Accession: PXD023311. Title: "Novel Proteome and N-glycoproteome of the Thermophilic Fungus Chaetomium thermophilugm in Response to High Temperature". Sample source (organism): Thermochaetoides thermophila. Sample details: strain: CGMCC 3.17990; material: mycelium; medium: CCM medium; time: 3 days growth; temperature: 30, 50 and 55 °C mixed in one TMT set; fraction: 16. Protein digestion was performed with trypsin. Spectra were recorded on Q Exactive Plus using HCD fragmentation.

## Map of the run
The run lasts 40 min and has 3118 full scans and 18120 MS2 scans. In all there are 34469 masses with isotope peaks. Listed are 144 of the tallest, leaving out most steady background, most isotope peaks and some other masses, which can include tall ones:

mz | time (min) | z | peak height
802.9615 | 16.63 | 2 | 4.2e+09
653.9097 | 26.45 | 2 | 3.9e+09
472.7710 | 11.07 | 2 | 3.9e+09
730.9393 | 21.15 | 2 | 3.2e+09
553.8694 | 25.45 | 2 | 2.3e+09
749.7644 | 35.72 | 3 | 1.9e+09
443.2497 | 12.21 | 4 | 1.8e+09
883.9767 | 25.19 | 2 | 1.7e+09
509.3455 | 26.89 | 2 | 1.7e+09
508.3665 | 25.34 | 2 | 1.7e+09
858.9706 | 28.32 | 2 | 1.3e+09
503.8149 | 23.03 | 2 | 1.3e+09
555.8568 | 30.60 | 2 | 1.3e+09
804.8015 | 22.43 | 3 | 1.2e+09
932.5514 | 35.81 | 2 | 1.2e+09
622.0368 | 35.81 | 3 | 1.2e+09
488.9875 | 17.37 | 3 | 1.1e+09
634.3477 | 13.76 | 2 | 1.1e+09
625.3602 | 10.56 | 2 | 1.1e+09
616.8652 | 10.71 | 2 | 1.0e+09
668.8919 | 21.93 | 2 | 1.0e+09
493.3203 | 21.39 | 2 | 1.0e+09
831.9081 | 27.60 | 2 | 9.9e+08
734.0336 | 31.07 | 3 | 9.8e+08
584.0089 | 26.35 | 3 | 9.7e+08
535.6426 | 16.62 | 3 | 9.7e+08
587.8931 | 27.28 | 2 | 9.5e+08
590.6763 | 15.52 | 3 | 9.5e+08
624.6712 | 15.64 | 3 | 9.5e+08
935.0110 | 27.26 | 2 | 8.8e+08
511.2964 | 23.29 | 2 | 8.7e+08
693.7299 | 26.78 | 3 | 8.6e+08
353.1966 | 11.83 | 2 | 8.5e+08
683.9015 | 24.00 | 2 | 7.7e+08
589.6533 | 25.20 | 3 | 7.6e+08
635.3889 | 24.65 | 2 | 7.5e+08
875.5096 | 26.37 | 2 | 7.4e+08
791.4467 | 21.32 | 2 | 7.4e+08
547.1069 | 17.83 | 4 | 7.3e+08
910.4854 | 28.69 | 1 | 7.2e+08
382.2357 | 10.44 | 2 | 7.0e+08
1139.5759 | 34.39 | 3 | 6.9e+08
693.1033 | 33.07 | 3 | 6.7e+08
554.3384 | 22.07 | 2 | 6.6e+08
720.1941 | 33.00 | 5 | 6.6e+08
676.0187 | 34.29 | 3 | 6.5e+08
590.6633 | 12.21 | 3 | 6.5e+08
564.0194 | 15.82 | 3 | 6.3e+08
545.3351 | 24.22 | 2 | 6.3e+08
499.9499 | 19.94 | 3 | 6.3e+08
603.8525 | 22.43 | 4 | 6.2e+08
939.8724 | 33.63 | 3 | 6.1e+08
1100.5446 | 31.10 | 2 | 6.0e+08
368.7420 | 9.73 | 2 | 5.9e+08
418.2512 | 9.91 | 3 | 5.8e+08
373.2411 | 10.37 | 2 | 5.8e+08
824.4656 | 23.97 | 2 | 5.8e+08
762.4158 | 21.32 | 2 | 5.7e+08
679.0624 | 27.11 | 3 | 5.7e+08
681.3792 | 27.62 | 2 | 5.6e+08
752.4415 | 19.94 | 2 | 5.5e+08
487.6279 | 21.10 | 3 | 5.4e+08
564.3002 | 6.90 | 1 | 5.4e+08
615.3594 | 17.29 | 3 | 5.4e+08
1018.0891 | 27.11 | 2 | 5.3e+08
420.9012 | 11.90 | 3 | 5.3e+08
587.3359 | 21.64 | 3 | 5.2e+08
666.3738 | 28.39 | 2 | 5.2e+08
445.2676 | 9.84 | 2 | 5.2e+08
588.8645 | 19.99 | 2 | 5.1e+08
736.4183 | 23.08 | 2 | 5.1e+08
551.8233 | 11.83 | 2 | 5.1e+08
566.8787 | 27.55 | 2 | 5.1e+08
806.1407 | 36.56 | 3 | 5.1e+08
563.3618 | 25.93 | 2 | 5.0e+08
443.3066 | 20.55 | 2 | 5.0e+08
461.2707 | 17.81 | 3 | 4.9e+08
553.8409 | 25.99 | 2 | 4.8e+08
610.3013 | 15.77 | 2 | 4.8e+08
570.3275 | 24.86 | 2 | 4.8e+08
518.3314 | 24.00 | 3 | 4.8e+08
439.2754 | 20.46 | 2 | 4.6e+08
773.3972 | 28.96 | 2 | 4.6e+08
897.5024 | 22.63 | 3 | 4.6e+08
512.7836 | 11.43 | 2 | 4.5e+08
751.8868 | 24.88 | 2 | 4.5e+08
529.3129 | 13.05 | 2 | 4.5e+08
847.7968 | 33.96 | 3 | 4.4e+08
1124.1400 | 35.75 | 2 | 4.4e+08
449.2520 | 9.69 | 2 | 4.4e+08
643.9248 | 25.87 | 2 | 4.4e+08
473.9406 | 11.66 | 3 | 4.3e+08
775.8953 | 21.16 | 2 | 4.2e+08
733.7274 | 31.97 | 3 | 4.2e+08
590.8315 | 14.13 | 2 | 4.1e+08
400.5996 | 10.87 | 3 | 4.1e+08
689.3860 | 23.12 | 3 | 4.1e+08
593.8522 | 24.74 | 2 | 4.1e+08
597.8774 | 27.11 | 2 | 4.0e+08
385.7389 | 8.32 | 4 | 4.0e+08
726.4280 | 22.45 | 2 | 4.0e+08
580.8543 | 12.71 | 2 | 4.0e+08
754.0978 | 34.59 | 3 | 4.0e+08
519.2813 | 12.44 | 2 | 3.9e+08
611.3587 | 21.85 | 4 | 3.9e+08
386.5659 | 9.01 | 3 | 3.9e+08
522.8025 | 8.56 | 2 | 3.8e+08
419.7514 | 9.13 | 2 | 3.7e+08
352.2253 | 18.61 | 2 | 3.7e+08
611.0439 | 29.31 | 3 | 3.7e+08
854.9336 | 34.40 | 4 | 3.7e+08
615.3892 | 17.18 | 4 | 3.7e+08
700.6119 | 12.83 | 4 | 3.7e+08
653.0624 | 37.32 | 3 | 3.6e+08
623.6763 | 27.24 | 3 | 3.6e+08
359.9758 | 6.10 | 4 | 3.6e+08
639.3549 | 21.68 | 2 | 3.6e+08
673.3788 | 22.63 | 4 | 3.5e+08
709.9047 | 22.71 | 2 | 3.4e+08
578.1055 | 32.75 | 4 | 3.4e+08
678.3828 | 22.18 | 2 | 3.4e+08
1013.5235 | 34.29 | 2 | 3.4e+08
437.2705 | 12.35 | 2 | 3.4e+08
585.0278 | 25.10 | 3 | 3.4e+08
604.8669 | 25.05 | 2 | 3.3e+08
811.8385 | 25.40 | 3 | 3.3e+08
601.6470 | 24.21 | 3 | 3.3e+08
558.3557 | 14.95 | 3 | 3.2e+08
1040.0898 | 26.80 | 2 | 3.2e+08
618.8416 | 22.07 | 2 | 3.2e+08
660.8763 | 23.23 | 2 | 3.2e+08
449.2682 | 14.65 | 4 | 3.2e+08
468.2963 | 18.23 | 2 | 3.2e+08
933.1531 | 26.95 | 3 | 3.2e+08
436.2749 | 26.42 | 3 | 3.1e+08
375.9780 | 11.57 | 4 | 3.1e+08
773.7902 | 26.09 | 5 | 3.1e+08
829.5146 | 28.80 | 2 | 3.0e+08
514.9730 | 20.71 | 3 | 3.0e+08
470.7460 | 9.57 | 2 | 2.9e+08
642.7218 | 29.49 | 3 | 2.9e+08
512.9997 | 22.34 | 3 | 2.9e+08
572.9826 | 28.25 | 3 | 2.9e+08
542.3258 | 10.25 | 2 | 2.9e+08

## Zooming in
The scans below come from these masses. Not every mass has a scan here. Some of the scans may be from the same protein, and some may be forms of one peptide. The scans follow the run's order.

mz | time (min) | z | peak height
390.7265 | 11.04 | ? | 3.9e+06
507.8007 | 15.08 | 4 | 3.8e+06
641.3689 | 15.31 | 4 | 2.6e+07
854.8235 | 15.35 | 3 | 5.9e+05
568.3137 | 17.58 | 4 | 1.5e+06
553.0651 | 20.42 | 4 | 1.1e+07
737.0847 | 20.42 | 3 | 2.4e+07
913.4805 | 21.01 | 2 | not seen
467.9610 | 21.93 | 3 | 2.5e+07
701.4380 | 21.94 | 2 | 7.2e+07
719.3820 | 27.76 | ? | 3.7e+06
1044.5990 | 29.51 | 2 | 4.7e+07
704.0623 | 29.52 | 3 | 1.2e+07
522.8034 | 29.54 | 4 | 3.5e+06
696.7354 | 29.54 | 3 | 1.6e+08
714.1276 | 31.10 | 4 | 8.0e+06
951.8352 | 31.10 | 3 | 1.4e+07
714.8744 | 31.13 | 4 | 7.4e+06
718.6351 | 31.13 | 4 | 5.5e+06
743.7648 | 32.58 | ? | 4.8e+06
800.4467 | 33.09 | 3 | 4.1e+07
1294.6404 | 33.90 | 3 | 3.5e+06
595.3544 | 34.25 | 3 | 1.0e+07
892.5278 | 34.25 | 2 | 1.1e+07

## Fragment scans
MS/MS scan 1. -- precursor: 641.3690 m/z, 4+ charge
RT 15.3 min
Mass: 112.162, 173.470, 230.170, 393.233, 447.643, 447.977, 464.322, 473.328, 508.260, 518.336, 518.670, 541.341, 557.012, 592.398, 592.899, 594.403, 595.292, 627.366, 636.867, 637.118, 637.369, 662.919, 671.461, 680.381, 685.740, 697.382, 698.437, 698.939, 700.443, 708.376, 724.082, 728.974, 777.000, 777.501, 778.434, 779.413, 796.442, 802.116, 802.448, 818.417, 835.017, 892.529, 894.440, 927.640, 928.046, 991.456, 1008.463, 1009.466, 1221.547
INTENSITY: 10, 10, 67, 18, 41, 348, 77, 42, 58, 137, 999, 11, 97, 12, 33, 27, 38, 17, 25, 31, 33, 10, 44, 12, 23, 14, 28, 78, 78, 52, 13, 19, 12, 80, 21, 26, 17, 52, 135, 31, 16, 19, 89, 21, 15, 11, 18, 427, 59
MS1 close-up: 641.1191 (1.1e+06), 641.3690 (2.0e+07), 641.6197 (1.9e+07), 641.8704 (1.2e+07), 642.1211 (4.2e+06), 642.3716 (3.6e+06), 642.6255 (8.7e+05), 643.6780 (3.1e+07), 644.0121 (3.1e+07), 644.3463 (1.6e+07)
Ions assigned:
* 473.328 = y2
* 927.640 = y4
* 464.322 = y4²⁺
* 671.461 = y6²⁺
* 447.977 = y6³⁺
* 728.974 = y7²⁺
* 777.501 = y8²⁺
* 518.670 = y8³⁺
* 835.017 = y9²⁺
* 557.012 = y9³⁺
* 892.529 = y10²⁺
* 928.046 = y11²⁺
* 685.740 = y13³⁺
* 724.082 = y14³⁺
* 393.233 = b1
* 508.260 = b2
* 595.292 = b3
* 708.376 = b4
* 779.413 = b5
* 894.440 = b6
* 1009.466 = b7
* 1221.547 = b9
* 818.417 = b11²⁺
* 697.382 = b13³⁺
* 991.456 = b7-H2O
* 680.381 = a4
* 636.867 = parent-H2O⁴⁺
* 637.118 = parent-NH3⁴⁺
* 627.366 = internal-PDGK[TMT6plex]
* 230.170 = cleaved tag
* 637.369 = parent-NH3⁴⁺ iso1
Candidate: [TMT6plex]-YDSLADDPDGK[TMT6plex]PK[TMT6plex]PK[TMT6plex]
How sure: 99%
Close rivals: -
From: Nucleoporin POM152 (POM152, G0SB44, Chaetomium thermophilum)

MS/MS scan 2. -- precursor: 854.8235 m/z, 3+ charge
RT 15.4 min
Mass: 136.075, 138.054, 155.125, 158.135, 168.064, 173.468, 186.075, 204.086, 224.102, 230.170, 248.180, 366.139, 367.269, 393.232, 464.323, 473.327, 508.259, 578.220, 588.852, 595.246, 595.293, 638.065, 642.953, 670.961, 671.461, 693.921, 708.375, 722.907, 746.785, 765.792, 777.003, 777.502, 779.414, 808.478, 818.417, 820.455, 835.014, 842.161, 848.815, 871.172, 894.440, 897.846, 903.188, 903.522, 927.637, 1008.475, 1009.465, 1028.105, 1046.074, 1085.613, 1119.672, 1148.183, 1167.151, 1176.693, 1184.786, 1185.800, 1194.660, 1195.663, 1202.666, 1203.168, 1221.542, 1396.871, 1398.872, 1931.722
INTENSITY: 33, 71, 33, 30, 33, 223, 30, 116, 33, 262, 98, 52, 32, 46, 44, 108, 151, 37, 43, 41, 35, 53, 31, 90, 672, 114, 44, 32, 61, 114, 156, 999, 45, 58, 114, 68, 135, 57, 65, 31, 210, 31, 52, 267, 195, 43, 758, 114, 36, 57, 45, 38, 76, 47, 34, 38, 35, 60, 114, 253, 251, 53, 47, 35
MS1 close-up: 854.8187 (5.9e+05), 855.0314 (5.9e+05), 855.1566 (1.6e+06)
Same neutral mass as scan 1, in a different charge state and at about the same time. The peaks in common include that scan's b9, b11²⁺, y2, y4, y4²⁺, y6²⁺, y8²⁺ and y9²⁺.
Ions assigned:
* 473.327 = y2
* 927.637 = y4
* 464.323 = y4²⁺
* 642.953 = y5²⁺
* 671.461 = y6²⁺
* 777.502 = y8²⁺
* 835.014 = y9²⁺
* 1028.105 = y13²⁺
* 1085.613 = y14²⁺
* 393.232 = b1
* 508.259 = b2
* 595.293 = b3
* 708.375 = b4
* 779.414 = b5
* 894.440 = b6
* 1009.465 = b7
* 1221.542 = b9
* 818.417 = b11²⁺
* 848.815 = parent-H2O³⁺
* 136.075 = Y immonium
* 230.170 = cleaved tag
Candidate: [TMT6plex]-YDSLADDPDGK[TMT6plex]PK[TMT6plex]PK[TMT6plex]
How sure: 99%
Close rivals: -
From: Nucleoporin POM152 (POM152, G0SB44, Chaetomium thermophilum)

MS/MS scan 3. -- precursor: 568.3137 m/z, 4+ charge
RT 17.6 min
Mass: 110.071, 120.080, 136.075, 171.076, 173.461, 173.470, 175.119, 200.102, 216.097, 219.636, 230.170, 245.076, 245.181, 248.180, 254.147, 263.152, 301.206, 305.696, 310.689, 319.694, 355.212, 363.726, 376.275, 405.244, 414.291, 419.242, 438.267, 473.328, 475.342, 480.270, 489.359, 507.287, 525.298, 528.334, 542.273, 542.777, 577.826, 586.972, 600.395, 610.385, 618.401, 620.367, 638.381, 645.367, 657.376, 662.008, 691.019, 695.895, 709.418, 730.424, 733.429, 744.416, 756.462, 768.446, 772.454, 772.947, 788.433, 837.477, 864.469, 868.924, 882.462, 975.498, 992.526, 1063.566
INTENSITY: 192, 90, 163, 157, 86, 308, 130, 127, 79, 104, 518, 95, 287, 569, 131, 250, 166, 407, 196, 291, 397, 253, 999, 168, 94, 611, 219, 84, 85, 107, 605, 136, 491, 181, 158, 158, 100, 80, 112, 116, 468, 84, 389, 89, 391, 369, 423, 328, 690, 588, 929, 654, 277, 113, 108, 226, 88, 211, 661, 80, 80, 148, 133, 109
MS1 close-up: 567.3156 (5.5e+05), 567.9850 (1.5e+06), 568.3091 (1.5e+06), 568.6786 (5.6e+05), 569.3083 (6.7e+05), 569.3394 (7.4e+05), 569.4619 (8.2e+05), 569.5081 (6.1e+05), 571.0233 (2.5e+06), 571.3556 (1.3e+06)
Ions assigned: none made
Candidate: no confident match

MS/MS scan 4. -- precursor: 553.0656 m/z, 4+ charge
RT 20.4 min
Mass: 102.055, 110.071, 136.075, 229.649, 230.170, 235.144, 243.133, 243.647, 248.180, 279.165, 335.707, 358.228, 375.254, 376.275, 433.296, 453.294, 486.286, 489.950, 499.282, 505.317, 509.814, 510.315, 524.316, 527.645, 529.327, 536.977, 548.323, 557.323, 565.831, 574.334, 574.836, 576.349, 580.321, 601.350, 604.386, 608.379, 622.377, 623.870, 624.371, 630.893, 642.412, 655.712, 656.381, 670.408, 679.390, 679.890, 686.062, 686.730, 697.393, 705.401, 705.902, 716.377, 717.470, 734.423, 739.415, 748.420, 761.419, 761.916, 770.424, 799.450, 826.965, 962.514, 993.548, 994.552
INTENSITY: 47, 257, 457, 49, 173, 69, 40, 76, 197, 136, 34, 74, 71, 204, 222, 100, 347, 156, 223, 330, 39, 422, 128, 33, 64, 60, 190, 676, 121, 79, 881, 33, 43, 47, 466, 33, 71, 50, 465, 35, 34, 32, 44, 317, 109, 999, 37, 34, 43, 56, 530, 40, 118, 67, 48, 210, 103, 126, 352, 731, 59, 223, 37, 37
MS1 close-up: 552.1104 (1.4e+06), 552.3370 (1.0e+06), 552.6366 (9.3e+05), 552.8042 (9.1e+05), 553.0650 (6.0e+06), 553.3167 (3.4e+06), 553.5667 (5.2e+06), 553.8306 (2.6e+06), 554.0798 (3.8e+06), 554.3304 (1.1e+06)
Ions assigned:
* 376.275 = y1
* 433.296 = y2
* 548.323 = y3
* 453.294 = y4²⁺
* 510.315 = y5²⁺
* 574.836 = y6²⁺
* 624.371 = y7²⁺
* 705.902 = y8²⁺
* 770.424 = y9²⁺
* 826.965 = y10²⁺
* 358.228 = b1
* 486.286 = b2
* 557.323 = b3
* 670.408 = b4
* 799.450 = b5
* 962.514 = b6
* 565.831 = y6-H2O²⁺
* 697.393 = y8-NH3²⁺
* 761.419 = y9-H2O²⁺
* 761.916 = y9-NH3²⁺
* 529.327 = a3
* 642.412 = a4
* 243.133 = internal-LE
* 601.350 = internal-ENK[TMT6plex]
* 716.377 = internal-ENK[TMT6plex]D
* 102.055 = E immonium
* 136.075 = Y immonium
* 230.170 = cleaved tag
Candidate: [TMT6plex]-QQALEYVENK[TMT6plex]DGK[TMT6plex]
How sure: 99%
Close rivals: -
From: leucine--tRNA ligase (CTHT_0015400, G0S1Z5, Chaetomium thermophilum)

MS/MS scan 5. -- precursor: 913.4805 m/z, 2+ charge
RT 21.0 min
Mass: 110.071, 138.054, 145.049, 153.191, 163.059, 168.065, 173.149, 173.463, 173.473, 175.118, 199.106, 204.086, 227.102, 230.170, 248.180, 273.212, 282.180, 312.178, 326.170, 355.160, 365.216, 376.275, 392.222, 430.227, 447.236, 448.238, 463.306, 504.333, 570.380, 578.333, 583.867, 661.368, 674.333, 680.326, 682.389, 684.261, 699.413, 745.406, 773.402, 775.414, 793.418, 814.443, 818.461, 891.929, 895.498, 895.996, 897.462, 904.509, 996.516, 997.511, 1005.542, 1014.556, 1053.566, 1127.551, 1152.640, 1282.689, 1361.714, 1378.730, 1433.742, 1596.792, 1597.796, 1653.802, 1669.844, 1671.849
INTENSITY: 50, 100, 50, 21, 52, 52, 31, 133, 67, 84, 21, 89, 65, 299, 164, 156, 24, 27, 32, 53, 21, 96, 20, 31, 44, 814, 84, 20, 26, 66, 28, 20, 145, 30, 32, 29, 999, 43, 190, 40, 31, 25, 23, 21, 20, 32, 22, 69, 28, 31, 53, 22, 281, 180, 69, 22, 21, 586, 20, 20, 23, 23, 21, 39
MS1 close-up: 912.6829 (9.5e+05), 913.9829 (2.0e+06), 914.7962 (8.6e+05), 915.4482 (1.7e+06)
Ions assigned:
* 175.118 = y1
* 699.413 = y7
* 814.443 = y8
* 1053.566 = y11
* 1152.640 = y12
* 1378.730 = y14
* 448.238 = b1
* 674.333 = b3
* 773.402 = b4
* 1127.551 = b8
* 682.389 = y7-NH3
* 1361.714 = y14-NH3
* 745.406 = a4
* 199.106 = internal-PE-CO
* 227.102 = internal-PE
* 282.180 = internal-PAL
* 326.170 = internal-PEV
* 355.160 = internal-PAAD
* 230.170 = cleaved tag
Candidate: [TMT6plex]-W[Dioxidation]PEVPAADPALTAAR
How sure: 40%
Close rivals: -
From: leucine--tRNA ligase (CTHT_0015400, G0S1Z5, Chaetomium thermophilum), if the peptide is right

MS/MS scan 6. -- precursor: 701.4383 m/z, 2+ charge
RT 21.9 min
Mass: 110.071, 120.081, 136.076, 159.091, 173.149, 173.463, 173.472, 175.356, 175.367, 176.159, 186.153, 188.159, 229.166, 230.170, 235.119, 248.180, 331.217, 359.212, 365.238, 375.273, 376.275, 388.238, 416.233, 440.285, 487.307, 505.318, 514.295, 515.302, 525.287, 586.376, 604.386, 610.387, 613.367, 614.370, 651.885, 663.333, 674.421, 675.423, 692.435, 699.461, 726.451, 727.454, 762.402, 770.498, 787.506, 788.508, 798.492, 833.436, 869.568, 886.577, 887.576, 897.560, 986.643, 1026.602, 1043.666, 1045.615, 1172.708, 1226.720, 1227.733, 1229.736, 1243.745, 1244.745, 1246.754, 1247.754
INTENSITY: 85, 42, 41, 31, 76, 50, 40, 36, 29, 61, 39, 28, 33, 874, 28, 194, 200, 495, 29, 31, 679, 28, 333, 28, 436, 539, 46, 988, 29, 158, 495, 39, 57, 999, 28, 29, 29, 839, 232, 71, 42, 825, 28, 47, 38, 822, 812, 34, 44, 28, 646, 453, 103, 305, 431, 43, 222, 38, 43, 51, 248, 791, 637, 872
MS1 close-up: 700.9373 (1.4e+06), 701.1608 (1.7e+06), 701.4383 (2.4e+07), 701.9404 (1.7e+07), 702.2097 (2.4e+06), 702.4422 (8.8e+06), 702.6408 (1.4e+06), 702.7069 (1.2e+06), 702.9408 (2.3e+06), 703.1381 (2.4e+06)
Ions assigned:
* 376.275 = y1
* 505.318 = y2
* 604.386 = y3
* 675.423 = y4
* 788.508 = y5
* 887.576 = y6
* 986.643 = y7
* 1043.666 = y8
* 359.212 = b1
* 416.233 = b2
* 515.302 = b3
* 614.370 = b4
* 727.454 = b5
* 798.492 = b6
* 897.560 = b7
* 1026.602 = b8
* 586.376 = y3-H2O
* 770.498 = y5-H2O
* 869.568 = y6-H2O
* 331.217 = a1
* 388.238 = a2
* 487.307 = a3
* 699.461 = a5
* 692.435 = parent-H2O²⁺
* 230.170 = cleaved tag
Candidate: [TMT6plex]-EGVVLAVEK[TMT6plex]
How sure: 99%
Close rivals: -
From: Proteasome subunit alpha type (CTHT_0059300, G0SD84, Chaetomium thermophilum)

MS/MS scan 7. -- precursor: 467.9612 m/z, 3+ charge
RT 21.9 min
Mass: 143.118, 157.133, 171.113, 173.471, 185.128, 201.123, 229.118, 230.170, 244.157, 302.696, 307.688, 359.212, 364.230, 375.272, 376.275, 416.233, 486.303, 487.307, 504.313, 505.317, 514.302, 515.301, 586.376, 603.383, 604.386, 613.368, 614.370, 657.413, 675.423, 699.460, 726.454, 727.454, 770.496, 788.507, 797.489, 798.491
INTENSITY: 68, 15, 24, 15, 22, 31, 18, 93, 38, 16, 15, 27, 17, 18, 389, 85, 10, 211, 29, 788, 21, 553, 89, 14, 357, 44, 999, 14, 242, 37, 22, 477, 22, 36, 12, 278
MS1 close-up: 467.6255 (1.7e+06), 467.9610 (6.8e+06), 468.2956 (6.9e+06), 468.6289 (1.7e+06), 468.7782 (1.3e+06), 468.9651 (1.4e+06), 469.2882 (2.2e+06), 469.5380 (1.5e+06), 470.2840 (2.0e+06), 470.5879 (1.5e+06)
Same neutral mass as scan 6, at another charge and at about the same time. The peaks in common include that scan's b4, b5, b6, y1, y2, y3, y4 and y5.
Ions assigned:
* 376.275 = y1
* 505.317 = y2
* 604.386 = y3
* 302.696 = y3²⁺
* 675.423 = y4
* 788.507 = y5
* 359.212 = b1
* 416.233 = b2
* 515.301 = b3
* 614.370 = b4
* 727.454 = b5
* 798.491 = b6
* 244.157 = y2-H2O²⁺
* 586.376 = y3-H2O
* 657.413 = y4-H2O
* 770.496 = y5-H2O
* 487.307 = a3
* 699.460 = a5
* 143.118 = internal-AV-CO
* 157.133 = internal-LA-CO
* 171.113 = internal-AV
* 185.128 = internal-LA
* 201.123 = internal-VE-CO
* 229.118 = internal-VE
* 230.170 = cleaved tag
Candidate: [TMT6plex]-EGVVLAVEK[TMT6plex]
How sure: 99%
Close rivals: -
From: Proteasome subunit alpha type (CTHT_0059300, G0SD84, Chaetomium thermophilum)

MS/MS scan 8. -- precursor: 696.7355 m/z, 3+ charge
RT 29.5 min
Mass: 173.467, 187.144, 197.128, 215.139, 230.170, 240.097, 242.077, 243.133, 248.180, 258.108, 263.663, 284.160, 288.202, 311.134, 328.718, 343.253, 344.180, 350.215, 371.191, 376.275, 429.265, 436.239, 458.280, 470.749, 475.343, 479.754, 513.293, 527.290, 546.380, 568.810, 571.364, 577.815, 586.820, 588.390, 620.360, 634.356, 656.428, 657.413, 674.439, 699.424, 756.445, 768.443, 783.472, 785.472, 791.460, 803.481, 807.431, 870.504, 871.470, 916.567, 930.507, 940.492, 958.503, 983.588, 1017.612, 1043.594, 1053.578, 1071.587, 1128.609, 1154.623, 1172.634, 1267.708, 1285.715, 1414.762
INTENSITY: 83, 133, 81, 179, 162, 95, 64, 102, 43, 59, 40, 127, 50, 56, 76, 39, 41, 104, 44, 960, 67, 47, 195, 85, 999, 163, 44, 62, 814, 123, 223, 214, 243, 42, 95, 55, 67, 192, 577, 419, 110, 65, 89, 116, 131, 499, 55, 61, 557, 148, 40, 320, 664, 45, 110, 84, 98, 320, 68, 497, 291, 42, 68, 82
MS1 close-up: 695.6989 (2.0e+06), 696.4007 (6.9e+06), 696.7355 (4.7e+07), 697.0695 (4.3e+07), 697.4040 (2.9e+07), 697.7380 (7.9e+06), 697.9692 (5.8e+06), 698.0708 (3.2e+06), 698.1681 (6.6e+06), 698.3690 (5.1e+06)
Ions assigned:
* 376.275 = y1
* 475.343 = y2
* 546.380 = y3
* 674.439 = y4
* 803.481 = y5
* 916.567 = y6
* 1017.612 = y7
* 343.253 = b1
* 458.280 = b2
* 571.364 = b3
* 699.424 = b4
* 756.445 = b5
* 871.470 = b6
* 958.503 = b7
* 1071.587 = b8
* 1172.634 = b9
* 1285.715 = b10
* 1414.762 = b11
* 656.428 = y4-H2O
* 657.413 = y4-NH3
* 785.472 = y5-H2O
* 940.492 = b7-H2O
* 1053.578 = b8-H2O
* 1154.623 = b9-H2O
* 1267.708 = b10-H2O
* 930.507 = a7
* 1043.594 = a8
* 187.144 = internal-LT-CO
* 197.128 = internal-LT-H2O
* 215.139 = internal-LT
* 240.097 = internal-EQ-H2O
* 243.133 = internal-LE
* 258.108 = internal-EQ
* 344.180 = internal-TLE
* 371.191 = internal-LEQ
* 230.170 = cleaved tag
Candidate: [TMT6plex]-LDLQGDSLTLEQAVK[TMT6plex]
How sure: 99%
Close rivals: -
From: Proteasome subunit alpha type (CTHT_0059300, G0SD84, Chaetomium thermophilum)

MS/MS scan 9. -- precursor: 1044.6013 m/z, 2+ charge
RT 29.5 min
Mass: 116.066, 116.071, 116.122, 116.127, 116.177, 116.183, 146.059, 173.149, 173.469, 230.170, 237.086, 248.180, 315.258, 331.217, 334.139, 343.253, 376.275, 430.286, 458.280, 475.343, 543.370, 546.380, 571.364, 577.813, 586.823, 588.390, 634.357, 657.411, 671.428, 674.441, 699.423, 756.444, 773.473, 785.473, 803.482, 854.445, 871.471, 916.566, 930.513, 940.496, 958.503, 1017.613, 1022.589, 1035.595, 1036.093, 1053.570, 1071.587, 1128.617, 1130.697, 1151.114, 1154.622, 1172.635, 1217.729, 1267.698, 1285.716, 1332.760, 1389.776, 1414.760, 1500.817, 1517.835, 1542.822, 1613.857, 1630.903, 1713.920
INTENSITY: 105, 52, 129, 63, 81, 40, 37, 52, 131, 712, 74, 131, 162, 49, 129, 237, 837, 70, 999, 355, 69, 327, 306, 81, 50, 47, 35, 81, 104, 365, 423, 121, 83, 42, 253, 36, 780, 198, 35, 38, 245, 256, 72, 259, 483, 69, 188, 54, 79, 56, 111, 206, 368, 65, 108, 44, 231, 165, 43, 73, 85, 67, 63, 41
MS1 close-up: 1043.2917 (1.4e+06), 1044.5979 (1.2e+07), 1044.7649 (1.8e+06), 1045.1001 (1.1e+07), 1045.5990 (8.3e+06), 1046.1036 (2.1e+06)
Same neutral mass as scan 8, at another charge and at about the same time. Shared peaks include that scan's b11, y1, y2, y3, y4, y5, y6 and y7.
Ions assigned:
* 376.275 = y1
* 475.343 = y2
* 546.380 = y3
* 674.441 = y4
* 803.482 = y5
* 916.566 = y6
* 1017.613 = y7
* 1130.697 = y8
* 1217.729 = y9
* 1332.760 = y10
* 1389.776 = y11
* 1517.835 = y12
* 343.253 = b1
* 458.280 = b2
* 571.364 = b3
* 699.423 = b4
* 756.444 = b5
* 871.471 = b6
* 958.503 = b7
* 1071.587 = b8
* 1172.635 = b9
* 1285.716 = b10
* 1414.760 = b11
* 1542.822 = b12
* 1613.857 = b13
* 657.411 = y4-NH3
* 785.473 = y5-H2O
* 1500.817 = y12-NH3
* 854.445 = b6-NH3
* 940.496 = b7-H2O
* 1053.570 = b8-H2O
* 1154.622 = b9-H2O
* 1267.698 = b10-H2O
* 315.258 = a1
* 430.286 = a2
* 543.370 = a3
* 671.428 = a4
* 930.513 = a7
* 1035.595 = parent-H2O²⁺
* 1036.093 = parent-NH3²⁺
* 230.170 = cleaved tag
Candidate: [TMT6plex]-LDLQGDSLTLEQAVK[TMT6plex]
How sure: 99%
Close rivals: -
From: Proteasome subunit alpha type (CTHT_0059300, G0SD84, Chaetomium thermophilum)

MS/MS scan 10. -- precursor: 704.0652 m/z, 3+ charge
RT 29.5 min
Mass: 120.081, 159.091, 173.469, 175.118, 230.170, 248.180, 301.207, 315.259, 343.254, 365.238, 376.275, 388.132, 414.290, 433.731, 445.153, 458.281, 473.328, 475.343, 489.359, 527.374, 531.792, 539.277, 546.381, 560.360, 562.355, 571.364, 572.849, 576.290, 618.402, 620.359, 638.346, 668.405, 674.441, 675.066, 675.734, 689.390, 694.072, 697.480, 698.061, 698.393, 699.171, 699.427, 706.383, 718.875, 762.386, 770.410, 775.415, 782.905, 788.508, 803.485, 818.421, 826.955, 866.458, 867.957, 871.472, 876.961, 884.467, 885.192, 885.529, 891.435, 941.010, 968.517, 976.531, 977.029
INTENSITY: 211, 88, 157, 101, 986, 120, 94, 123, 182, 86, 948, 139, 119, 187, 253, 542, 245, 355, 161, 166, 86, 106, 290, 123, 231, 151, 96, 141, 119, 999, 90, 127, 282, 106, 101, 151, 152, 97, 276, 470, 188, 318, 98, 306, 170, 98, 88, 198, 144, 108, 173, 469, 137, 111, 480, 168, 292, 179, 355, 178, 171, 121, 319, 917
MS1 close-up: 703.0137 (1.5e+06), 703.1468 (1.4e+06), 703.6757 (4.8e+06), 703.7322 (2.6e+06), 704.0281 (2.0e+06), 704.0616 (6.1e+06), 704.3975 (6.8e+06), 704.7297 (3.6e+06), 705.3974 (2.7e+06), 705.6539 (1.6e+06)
Ions assigned: none made
Candidate: unknown

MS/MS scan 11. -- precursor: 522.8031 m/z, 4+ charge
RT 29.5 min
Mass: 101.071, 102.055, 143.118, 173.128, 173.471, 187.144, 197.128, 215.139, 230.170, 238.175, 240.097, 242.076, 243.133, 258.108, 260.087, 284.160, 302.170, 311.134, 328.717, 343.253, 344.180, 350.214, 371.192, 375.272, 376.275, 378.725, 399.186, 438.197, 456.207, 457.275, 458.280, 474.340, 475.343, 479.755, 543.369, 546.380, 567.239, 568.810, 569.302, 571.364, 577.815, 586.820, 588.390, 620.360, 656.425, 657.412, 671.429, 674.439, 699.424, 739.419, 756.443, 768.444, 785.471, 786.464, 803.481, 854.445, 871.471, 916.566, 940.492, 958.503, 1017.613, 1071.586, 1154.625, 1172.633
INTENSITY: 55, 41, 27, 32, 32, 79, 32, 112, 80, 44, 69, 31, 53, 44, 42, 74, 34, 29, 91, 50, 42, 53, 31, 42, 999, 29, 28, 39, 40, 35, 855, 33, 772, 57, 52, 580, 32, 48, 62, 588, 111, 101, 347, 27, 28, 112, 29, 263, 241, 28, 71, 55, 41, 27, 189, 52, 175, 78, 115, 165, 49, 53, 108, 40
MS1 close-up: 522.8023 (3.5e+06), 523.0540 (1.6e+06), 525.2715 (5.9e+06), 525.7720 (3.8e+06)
Same neutral mass as scan 8, at another charge and at about the same time. Recurring here: scan 8's b9, y1, y2, y3, y4, y5, y6 and y7.
Ions assigned:
* 376.275 = y1
* 475.343 = y2
* 238.175 = y2²⁺
* 546.380 = y3
* 674.439 = y4
* 803.481 = y5
* 916.566 = y6
* 1017.613 = y7
* 343.253 = b1
* 458.280 = b2
* 571.364 = b3
* 699.424 = b4
* 756.443 = b5
* 871.471 = b6
* 958.503 = b7
* 1071.586 = b8
* 1172.633 = b9
* 656.425 = y4-H2O
* 657.412 = y4-NH3
* 785.471 = y5-H2O
* 739.419 = b5-NH3
* 854.445 = b6-NH3
* 940.492 = b7-H2O
* 1154.625 = b9-H2O
* 543.369 = a3
* 671.429 = a4
* 187.144 = internal-LT-CO
* 197.128 = internal-LT-H2O
* 215.139 = internal-LT
* 240.097 = internal-EQ-H2O
* 242.076 = internal-GDS-H2O
* 243.133 = internal-LE
* 258.108 = internal-EQ
* 260.087 = internal-GDS
* 284.160 = internal-SLT-H2O
* 302.170 = internal-SLT
* 344.180 = internal-TLE
* 371.192 = internal-LEQ
* 101.071 = Q immonium
* 102.055 = E immonium
* 230.170 = cleaved tag
Candidate: [TMT6plex]-LDLQGDSLTLEQAVK[TMT6plex]
How sure: 99%
Close rivals: -
From: Proteasome subunit alpha type (CTHT_0059300, G0SD84, Chaetomium thermophilum)

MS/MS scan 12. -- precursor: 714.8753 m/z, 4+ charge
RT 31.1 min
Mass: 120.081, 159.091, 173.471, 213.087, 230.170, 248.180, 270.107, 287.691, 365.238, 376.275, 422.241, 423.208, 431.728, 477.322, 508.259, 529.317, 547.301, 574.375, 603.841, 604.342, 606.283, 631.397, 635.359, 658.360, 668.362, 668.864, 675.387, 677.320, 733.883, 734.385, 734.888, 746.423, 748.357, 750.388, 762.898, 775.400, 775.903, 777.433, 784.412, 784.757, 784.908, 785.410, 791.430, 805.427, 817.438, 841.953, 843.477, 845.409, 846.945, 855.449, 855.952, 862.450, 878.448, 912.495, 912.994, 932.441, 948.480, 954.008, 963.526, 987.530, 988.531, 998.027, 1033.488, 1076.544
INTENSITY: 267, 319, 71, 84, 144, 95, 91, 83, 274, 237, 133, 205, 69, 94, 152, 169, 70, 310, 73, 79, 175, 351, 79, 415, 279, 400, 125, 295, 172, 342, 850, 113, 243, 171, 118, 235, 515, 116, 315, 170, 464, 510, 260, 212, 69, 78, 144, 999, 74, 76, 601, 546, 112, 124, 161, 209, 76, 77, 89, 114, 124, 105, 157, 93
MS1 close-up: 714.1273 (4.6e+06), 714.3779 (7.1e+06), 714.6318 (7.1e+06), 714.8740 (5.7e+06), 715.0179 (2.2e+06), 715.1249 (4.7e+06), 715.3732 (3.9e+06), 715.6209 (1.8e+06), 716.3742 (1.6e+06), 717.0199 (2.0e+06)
Ions assigned:
* 376.275 = y1
* 477.322 = y2
* 574.375 = y3
* 287.691 = y3²⁺
* 631.397 = y4
* 746.423 = y5
* 843.477 = y6
* 422.241 = y6²⁺
* 987.530 = y8
* 547.301 = b5²⁺
* 603.841 = b6²⁺
* 668.362 = b7²⁺
* 733.883 = b8²⁺
* 784.412 = b9²⁺
* 775.400 = b9-H2O²⁺
* 270.107 = internal-GPD
* 120.081 = F immonium
* 159.091 = W immonium
* 230.170 = cleaved tag
* 604.342 = b6²⁺ iso1
* 668.864 = b7²⁺ iso1
* 734.385 = b8²⁺ iso1
* 734.888 = b8²⁺ iso2
* 775.903 = b9-H2O²⁺ iso1
* 784.908 = b9²⁺ iso1
* 785.410 = b9²⁺ iso2
* 988.531 = y8 iso1
Candidate: [TMT6plex]-DK[TMT6plex]DFELEMTWISGPDGPTK[TMT6plex] via the M+3 peak
How sure: 90%
Close rivals: -
From: Proteasome subunit alpha type (CTHT_0059300, G0SD84, Chaetomium thermophilum)

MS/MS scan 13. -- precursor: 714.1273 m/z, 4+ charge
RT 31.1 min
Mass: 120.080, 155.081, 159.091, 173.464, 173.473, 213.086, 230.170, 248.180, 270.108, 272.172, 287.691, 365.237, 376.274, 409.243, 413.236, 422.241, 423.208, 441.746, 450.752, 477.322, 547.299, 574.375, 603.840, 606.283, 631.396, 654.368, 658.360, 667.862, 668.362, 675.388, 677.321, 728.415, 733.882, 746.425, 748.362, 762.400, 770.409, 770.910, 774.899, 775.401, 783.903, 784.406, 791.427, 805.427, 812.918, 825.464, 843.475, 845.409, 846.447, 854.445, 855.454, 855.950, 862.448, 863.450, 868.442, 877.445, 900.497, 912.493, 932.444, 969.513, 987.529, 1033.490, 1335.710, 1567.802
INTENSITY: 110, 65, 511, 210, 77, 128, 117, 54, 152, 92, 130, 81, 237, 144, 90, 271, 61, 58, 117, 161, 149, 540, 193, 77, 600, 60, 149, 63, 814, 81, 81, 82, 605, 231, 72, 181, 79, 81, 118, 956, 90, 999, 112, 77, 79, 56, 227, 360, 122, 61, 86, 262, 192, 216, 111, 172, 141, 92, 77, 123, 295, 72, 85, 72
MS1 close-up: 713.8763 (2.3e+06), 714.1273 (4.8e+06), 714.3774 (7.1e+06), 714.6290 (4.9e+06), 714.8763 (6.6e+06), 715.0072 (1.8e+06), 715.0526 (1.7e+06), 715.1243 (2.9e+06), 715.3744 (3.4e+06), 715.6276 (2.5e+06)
Ions assigned:
* 376.274 = y1
* 477.322 = y2
* 574.375 = y3
* 287.691 = y3²⁺
* 631.396 = y4
* 746.425 = y5
* 843.475 = y6
* 422.241 = y6²⁺
* 900.497 = y7
* 450.752 = y7²⁺
* 987.529 = y8
* 409.243 = b3²⁺
* 547.299 = b5²⁺
* 603.840 = b6²⁺
* 1335.710 = b7
* 668.362 = b7²⁺
* 733.882 = b8²⁺
* 1567.802 = b9
* 784.406 = b9²⁺
* 877.445 = b10²⁺
* 728.415 = y5-H2O
* 825.464 = y6-H2O
* 413.236 = y6-H2O²⁺
* 441.746 = y7-H2O²⁺
* 969.513 = y8-H2O
* 775.401 = b9-H2O²⁺
* 868.442 = b10-H2O²⁺
* 155.081 = internal-GP
* 213.086 = internal-PD
* 270.108 = internal-GPD
* 120.080 = F immonium
* 159.091 = W immonium
* 230.170 = cleaved tag
Candidate: [TMT6plex]-DK[TMT6plex]DFELEMTWISGPDGPTK[TMT6plex]
How sure: 99%
Close rivals: -
From: Proteasome subunit alpha type (CTHT_0059300, G0SD84, Chaetomium thermophilum)

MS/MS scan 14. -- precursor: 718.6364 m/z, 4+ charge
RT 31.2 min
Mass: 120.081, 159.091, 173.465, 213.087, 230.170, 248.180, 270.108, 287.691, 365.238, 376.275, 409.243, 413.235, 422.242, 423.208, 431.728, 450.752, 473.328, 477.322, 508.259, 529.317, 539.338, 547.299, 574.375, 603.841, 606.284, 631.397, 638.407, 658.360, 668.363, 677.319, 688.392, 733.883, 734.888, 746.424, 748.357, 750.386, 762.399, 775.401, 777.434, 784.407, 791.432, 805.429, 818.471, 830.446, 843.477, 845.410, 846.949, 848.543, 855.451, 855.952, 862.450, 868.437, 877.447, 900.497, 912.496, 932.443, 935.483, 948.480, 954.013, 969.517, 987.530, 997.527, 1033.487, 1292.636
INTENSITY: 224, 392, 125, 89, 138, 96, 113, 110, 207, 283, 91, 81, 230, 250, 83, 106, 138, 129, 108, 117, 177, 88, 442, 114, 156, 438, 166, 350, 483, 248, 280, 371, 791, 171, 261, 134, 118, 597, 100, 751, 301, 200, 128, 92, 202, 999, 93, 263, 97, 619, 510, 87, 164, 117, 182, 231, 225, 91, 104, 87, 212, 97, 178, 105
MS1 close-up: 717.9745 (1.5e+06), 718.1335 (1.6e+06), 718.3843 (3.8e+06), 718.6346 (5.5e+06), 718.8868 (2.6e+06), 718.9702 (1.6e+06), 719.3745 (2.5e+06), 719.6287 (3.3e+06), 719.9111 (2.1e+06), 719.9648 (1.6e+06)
Ions assigned:
* 376.275 = y1
* 477.322 = y2
* 574.375 = y3
* 287.691 = y3²⁺
* 631.397 = y4
* 746.424 = y5
* 843.477 = y6
* 422.242 = y6²⁺
* 900.497 = y7
* 450.752 = y7²⁺
* 987.530 = y8
* 409.243 = b3²⁺
* 547.299 = b5²⁺
* 603.841 = b6²⁺
* 668.363 = b7²⁺
* 733.883 = b8²⁺
* 784.407 = b9²⁺
* 413.235 = y6-H2O²⁺
* 969.517 = y8-H2O
* 775.401 = b9-H2O²⁺
* 270.108 = internal-GPD
* 120.081 = F immonium
* 159.091 = W immonium
* 230.170 = cleaved tag
Candidate: [TMT6plex]-DK[TMT6plex]DFELEMTW[Oxidation]ISGPDGPTK[TMT6plex] via the M+2 peak
How sure: 80%
Close rivals: [TMT6plex]-DK[TMT6plex]DFELEM[Oxidation]TWISGPDGPTK[TMT6plex] via the M+2 peak (prob. 10%)
Localization is not certain.
From: Proteasome subunit alpha type (CTHT_0059300, G0SD84, Chaetomium thermophilum)

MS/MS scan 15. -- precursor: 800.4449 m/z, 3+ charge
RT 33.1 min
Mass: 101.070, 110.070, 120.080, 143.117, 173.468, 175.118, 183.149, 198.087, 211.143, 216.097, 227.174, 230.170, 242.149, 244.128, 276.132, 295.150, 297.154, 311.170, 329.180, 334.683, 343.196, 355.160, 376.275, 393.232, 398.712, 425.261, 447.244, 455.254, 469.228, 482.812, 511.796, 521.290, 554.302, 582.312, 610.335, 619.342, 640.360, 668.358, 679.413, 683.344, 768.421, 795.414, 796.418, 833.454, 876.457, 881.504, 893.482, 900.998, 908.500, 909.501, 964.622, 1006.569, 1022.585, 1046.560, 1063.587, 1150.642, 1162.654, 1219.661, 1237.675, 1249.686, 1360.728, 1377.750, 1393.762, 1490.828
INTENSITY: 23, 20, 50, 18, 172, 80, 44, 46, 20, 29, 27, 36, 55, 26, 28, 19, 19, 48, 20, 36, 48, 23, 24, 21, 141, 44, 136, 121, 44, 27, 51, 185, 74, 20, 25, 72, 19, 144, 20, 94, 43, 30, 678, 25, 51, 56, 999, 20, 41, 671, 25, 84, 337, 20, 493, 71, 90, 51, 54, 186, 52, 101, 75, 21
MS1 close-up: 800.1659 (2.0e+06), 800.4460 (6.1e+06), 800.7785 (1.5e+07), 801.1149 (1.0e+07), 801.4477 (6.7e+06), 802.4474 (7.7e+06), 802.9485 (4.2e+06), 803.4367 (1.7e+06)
Ions assigned:
* 175.118 = y1
* 425.261 = y3
* 554.302 = y4
* 683.344 = y5
* 893.482 = y7
* 447.244 = y7²⁺
* 1006.569 = y8
* 1063.587 = y9
* 1162.654 = y10
* 1249.686 = y11
* 1377.750 = y12
* 1490.828 = y13
* 393.232 = b1
* 521.290 = b2
* 668.358 = b3
* 796.418 = b4
* 909.501 = b5
* 1022.585 = b6
* 1150.642 = b7
* 1237.675 = b8
* 1393.762 = b10
* 295.150 = y2-NH3
* 876.457 = y7-NH3
* 1046.560 = y9-NH3
* 1360.728 = y12-NH3
* 1219.661 = b8-H2O
* 640.360 = a3
* 768.421 = a4
* 881.504 = a5
* 183.149 = internal-IP-CO
* 198.087 = internal-QS-H2O
* 211.143 = internal-IP
* 216.097 = internal-QS
* 227.174 = internal-IL
* 242.149 = internal-QI
* 244.128 = internal-SVG
* 276.132 = internal-QF
* 311.170 = internal-LQS-H2O
* 329.180 = internal-LQS
* 469.228 = internal-PLEE
* 582.312 = internal-PLEEI
* 101.070 = Q immonium
* 110.070 = H immonium
* 120.080 = F immonium
* 230.170 = cleaved tag
Candidate: [TMT6plex]-YQFQILQSVGIPLEEIHR
How sure: 99%
Close rivals: -
From: leucine--tRNA ligase (CTHT_0015400, G0S1Z5, Chaetomium thermophilum)

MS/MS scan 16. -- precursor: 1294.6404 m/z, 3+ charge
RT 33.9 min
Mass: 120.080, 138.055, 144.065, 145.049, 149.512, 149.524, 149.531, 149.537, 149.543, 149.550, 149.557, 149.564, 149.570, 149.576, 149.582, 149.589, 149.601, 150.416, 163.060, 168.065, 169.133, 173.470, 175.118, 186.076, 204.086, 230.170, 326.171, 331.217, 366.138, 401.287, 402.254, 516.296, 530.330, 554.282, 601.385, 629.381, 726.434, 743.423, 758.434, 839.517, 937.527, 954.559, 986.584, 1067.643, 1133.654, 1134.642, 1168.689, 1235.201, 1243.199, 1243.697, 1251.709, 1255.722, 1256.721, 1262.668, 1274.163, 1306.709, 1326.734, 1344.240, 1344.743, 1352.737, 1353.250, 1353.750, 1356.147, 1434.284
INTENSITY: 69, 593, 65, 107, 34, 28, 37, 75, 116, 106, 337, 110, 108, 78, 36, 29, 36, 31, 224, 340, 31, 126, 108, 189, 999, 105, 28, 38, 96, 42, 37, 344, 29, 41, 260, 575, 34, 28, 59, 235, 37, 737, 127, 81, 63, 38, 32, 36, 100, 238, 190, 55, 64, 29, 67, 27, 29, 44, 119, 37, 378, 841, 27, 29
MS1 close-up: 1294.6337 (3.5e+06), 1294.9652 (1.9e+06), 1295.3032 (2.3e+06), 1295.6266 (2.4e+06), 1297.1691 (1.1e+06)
Ions assigned:
* 175.118 = y1
* 401.287 = y3
* 530.330 = y4
* 758.434 = y6
* 954.559 = y8
* 1067.643 = y9
* 1168.689 = y10
* 1255.722 = y11
* 937.527 = y16²⁺
* 331.217 = b1
* 402.254 = b2
* 516.296 = b3
* 629.381 = b4
* 726.434 = b5
* 839.517 = b6
* 986.584 = b7
* 1133.654 = b8
* 1352.737 = y12-NH3
* 601.385 = a4
* 138.055 = HexNAc fragment
* 144.065 = HexNAc fragment
* 168.065 = HexNAc-2H2O
* 186.076 = HexNAc-H2O
* 204.086 = HexNAc
* 366.138 = HexHexNAc
* 1251.709 = Y0²⁺
* 1353.250 = Y1²⁺
* 326.171 = internal-PVE
* 554.282 = internal-PVEVE
* 120.080 = F immonium
* 230.170 = cleaved tag
* 1256.721 = y11 iso1
* 1353.750 = Y1²⁺ iso1
Candidate: [TMT6plex]-TANIPIFFN[Glycan:HexNAc2Hex6]STIPVEVELIR via the M+1 peak
How sure: 90%
Close rivals: -
From: Nucleoporin POM152 (POM152, G0SB44, Chaetomium thermophilum)

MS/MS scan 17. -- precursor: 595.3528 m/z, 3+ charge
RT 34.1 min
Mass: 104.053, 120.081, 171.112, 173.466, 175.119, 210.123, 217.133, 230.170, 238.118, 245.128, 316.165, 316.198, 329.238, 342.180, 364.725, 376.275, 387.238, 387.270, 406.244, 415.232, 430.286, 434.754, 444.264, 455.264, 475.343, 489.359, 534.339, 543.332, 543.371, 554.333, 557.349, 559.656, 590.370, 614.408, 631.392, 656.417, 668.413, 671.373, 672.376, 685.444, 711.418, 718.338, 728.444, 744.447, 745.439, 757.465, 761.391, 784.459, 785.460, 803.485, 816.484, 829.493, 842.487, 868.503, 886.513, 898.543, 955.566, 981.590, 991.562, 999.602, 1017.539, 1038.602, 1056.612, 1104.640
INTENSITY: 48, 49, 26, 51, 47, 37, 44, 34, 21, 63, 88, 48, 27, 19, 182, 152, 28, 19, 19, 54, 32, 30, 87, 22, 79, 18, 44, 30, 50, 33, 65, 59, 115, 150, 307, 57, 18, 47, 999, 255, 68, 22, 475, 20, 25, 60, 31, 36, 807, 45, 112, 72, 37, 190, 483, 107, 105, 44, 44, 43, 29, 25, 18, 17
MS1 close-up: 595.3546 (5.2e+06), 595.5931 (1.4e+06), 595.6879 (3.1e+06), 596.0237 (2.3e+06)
Ions assigned:
* 175.119 = y1
* 387.270 = y3
* 534.339 = y4
* 631.392 = y5
* 316.198 = y5²⁺
* 728.444 = y6
* 364.725 = y6²⁺
* 829.493 = y7
* 886.513 = y8
* 999.602 = y9
* 329.238 = b1
* 444.264 = b2
* 557.349 = b3
* 672.376 = b4
* 785.460 = b5
* 898.543 = b6
* 955.566 = b7
* 1056.612 = b8
* 711.418 = y6-NH3
* 406.244 = y7-H2O²⁺
* 868.503 = y8-H2O
* 434.754 = y8-H2O²⁺
* 981.590 = y9-H2O
* 1038.602 = b8-H2O
* 757.465 = a5
* 171.112 = internal-IG
* 217.133 = internal-PF-CO
* 245.128 = internal-PF
* 342.180 = internal-PPF
* 455.264 = internal-PPFI
* 554.333 = internal-PPFIV
* 120.081 = F immonium
* 230.170 = cleaved tag
Candidate: [TMT6plex]-VDLDLIGTPPFIVR
How sure: 99%
Close rivals: -
From: Nucleoporin POM152 (POM152, G0SB44, Chaetomium thermophilum)

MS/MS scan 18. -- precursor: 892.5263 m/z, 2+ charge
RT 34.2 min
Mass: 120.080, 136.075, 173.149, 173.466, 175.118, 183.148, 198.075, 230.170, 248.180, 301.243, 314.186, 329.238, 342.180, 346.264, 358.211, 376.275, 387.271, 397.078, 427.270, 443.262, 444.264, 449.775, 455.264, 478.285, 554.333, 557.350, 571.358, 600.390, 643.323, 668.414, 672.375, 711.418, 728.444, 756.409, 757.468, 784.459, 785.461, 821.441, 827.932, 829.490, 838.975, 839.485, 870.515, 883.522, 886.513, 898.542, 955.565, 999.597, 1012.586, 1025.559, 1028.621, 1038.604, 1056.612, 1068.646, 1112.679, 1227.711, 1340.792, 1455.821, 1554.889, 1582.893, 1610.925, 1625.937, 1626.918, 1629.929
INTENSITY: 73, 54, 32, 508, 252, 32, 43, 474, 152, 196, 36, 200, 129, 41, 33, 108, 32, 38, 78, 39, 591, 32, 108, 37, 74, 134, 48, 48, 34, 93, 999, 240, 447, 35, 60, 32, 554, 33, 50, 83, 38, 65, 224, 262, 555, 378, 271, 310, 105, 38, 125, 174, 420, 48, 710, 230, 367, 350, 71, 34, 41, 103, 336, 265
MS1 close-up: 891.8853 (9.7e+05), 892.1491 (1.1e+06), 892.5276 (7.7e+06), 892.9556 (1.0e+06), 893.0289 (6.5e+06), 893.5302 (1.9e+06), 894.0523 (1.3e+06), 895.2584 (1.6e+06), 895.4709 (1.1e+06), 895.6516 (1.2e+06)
Same neutral mass as scan 17, at another charge and at about the same time. Recurring here: that scan's b7, b8, y1, y3, y6, y7, y8 and y9.
Ions assigned:
* 175.118 = y1
* 387.271 = y3
* 728.444 = y6
* 829.490 = y7
* 886.513 = y8
* 999.597 = y9
* 1112.679 = y10
* 1227.711 = y11
* 1340.792 = y12
* 1455.821 = y13
* 329.238 = b1
* 444.264 = b2
* 557.350 = b3
* 672.375 = b4
* 785.461 = b5
* 898.542 = b6
* 955.565 = b7
* 1056.612 = b8
* 711.418 = y6-NH3
* 1038.604 = b8-H2O
* 301.243 = a1
* 757.468 = a5
* 1028.621 = a8
* 883.522 = parent-H2O²⁺
* 342.180 = internal-PPF
* 358.211 = internal-PFI
* 455.264 = internal-PPFI
* 554.333 = internal-PPFIV
* 120.080 = F immonium
* 230.170 = cleaved tag
Candidate: [TMT6plex]-VDLDLIGTPPFIVR
How sure: 99%
Close rivals: -
From: Nucleoporin POM152 (POM152, G0SB44, Chaetomium thermophilum)

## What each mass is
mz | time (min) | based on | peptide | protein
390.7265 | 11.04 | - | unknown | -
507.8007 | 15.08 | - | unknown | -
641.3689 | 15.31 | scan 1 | [TMT6plex]-YDSLADDPDGK[TMT6plex]PK[TMT6plex]PK[TMT6plex] | POM152
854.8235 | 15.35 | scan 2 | [TMT6plex]-YDSLADDPDGK[TMT6plex]PK[TMT6plex]PK[TMT6plex] | POM152
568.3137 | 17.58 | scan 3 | unknown | -
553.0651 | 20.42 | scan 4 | [TMT6plex]-QQALEYVENK[TMT6plex]DGK[TMT6plex] | leucine--tRNA ligase (G0S1Z5)
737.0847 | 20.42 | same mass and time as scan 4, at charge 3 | [TMT6plex]-QQALEYVENK[TMT6plex]DGK[TMT6plex] | leucine--tRNA ligase (G0S1Z5)
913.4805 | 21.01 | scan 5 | [TMT6plex]-W[Dioxidation]PEVPAADPALTAAR (only a guess) | leucine--tRNA ligase (G0S1Z5), if the peptide is right
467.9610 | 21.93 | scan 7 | [TMT6plex]-EGVVLAVEK[TMT6plex] | Proteasome subunit alpha type (G0SD84)
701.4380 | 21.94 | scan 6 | [TMT6plex]-EGVVLAVEK[TMT6plex] | Proteasome subunit alpha type (G0SD84)
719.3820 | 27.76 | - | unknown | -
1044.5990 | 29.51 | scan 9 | [TMT6plex]-LDLQGDSLTLEQAVK[TMT6plex] | Proteasome subunit alpha type (G0SD84)
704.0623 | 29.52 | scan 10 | unknown | -
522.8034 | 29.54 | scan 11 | [TMT6plex]-LDLQGDSLTLEQAVK[TMT6plex] | Proteasome subunit alpha type (G0SD84)
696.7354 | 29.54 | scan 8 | [TMT6plex]-LDLQGDSLTLEQAVK[TMT6plex] | Proteasome subunit alpha type (G0SD84)
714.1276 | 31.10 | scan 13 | [TMT6plex]-DK[TMT6plex]DFELEMTWISGPDGPTK[TMT6plex] | Proteasome subunit alpha type (G0SD84)
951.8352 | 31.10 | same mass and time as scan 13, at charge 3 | [TMT6plex]-DK[TMT6plex]DFELEMTWISGPDGPTK[TMT6plex] | Proteasome subunit alpha type (G0SD84)
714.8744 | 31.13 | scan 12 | [TMT6plex]-DK[TMT6plex]DFELEMTWISGPDGPTK[TMT6plex] via the M+3 peak | Proteasome subunit alpha type (G0SD84)
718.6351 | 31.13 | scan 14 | [TMT6plex]-DK[TMT6plex]DFELEMTW[Oxidation]ISGPDGPTK[TMT6plex] via the M+2 peak (site uncertain) | Proteasome subunit alpha type (G0SD84)
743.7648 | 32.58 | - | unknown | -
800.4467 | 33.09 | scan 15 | [TMT6plex]-YQFQILQSVGIPLEEIHR | leucine--tRNA ligase (G0S1Z5)
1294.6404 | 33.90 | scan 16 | [TMT6plex]-TANIPIFFN[Glycan:HexNAc2Hex6]STIPVEVELIR via the M+1 peak | POM152
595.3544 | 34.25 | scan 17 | [TMT6plex]-VDLDLIGTPPFIVR | POM152
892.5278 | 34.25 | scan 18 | [TMT6plex]-VDLDLIGTPPFIVR | POM152

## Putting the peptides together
- Scans 1, 2, 16, 17 and 18: 3 peptides of Nucleoporin POM152 (POM152, G0SB44, Chaetomium thermophilum). These scans cover residues 216-235, 425-439 and 584-597 of its 1270 residues.
- Scans 4 and 15: 2 peptides of leucine--tRNA ligase (CTHT_0015400, G0S1Z5, Chaetomium thermophilum). These scans cover residues 187-204 and 572-584 of its 1121 residues. Scan 5 may belong here too.
- Scans 6, 7, 8, 9, 11, 12, 13 and 14: 3 peptides of Proteasome subunit alpha type (CTHT_0059300, G0SD84, Chaetomium thermophilum). These scans cover residues 44-52, 206-220 and 235-253 of its 295 residues.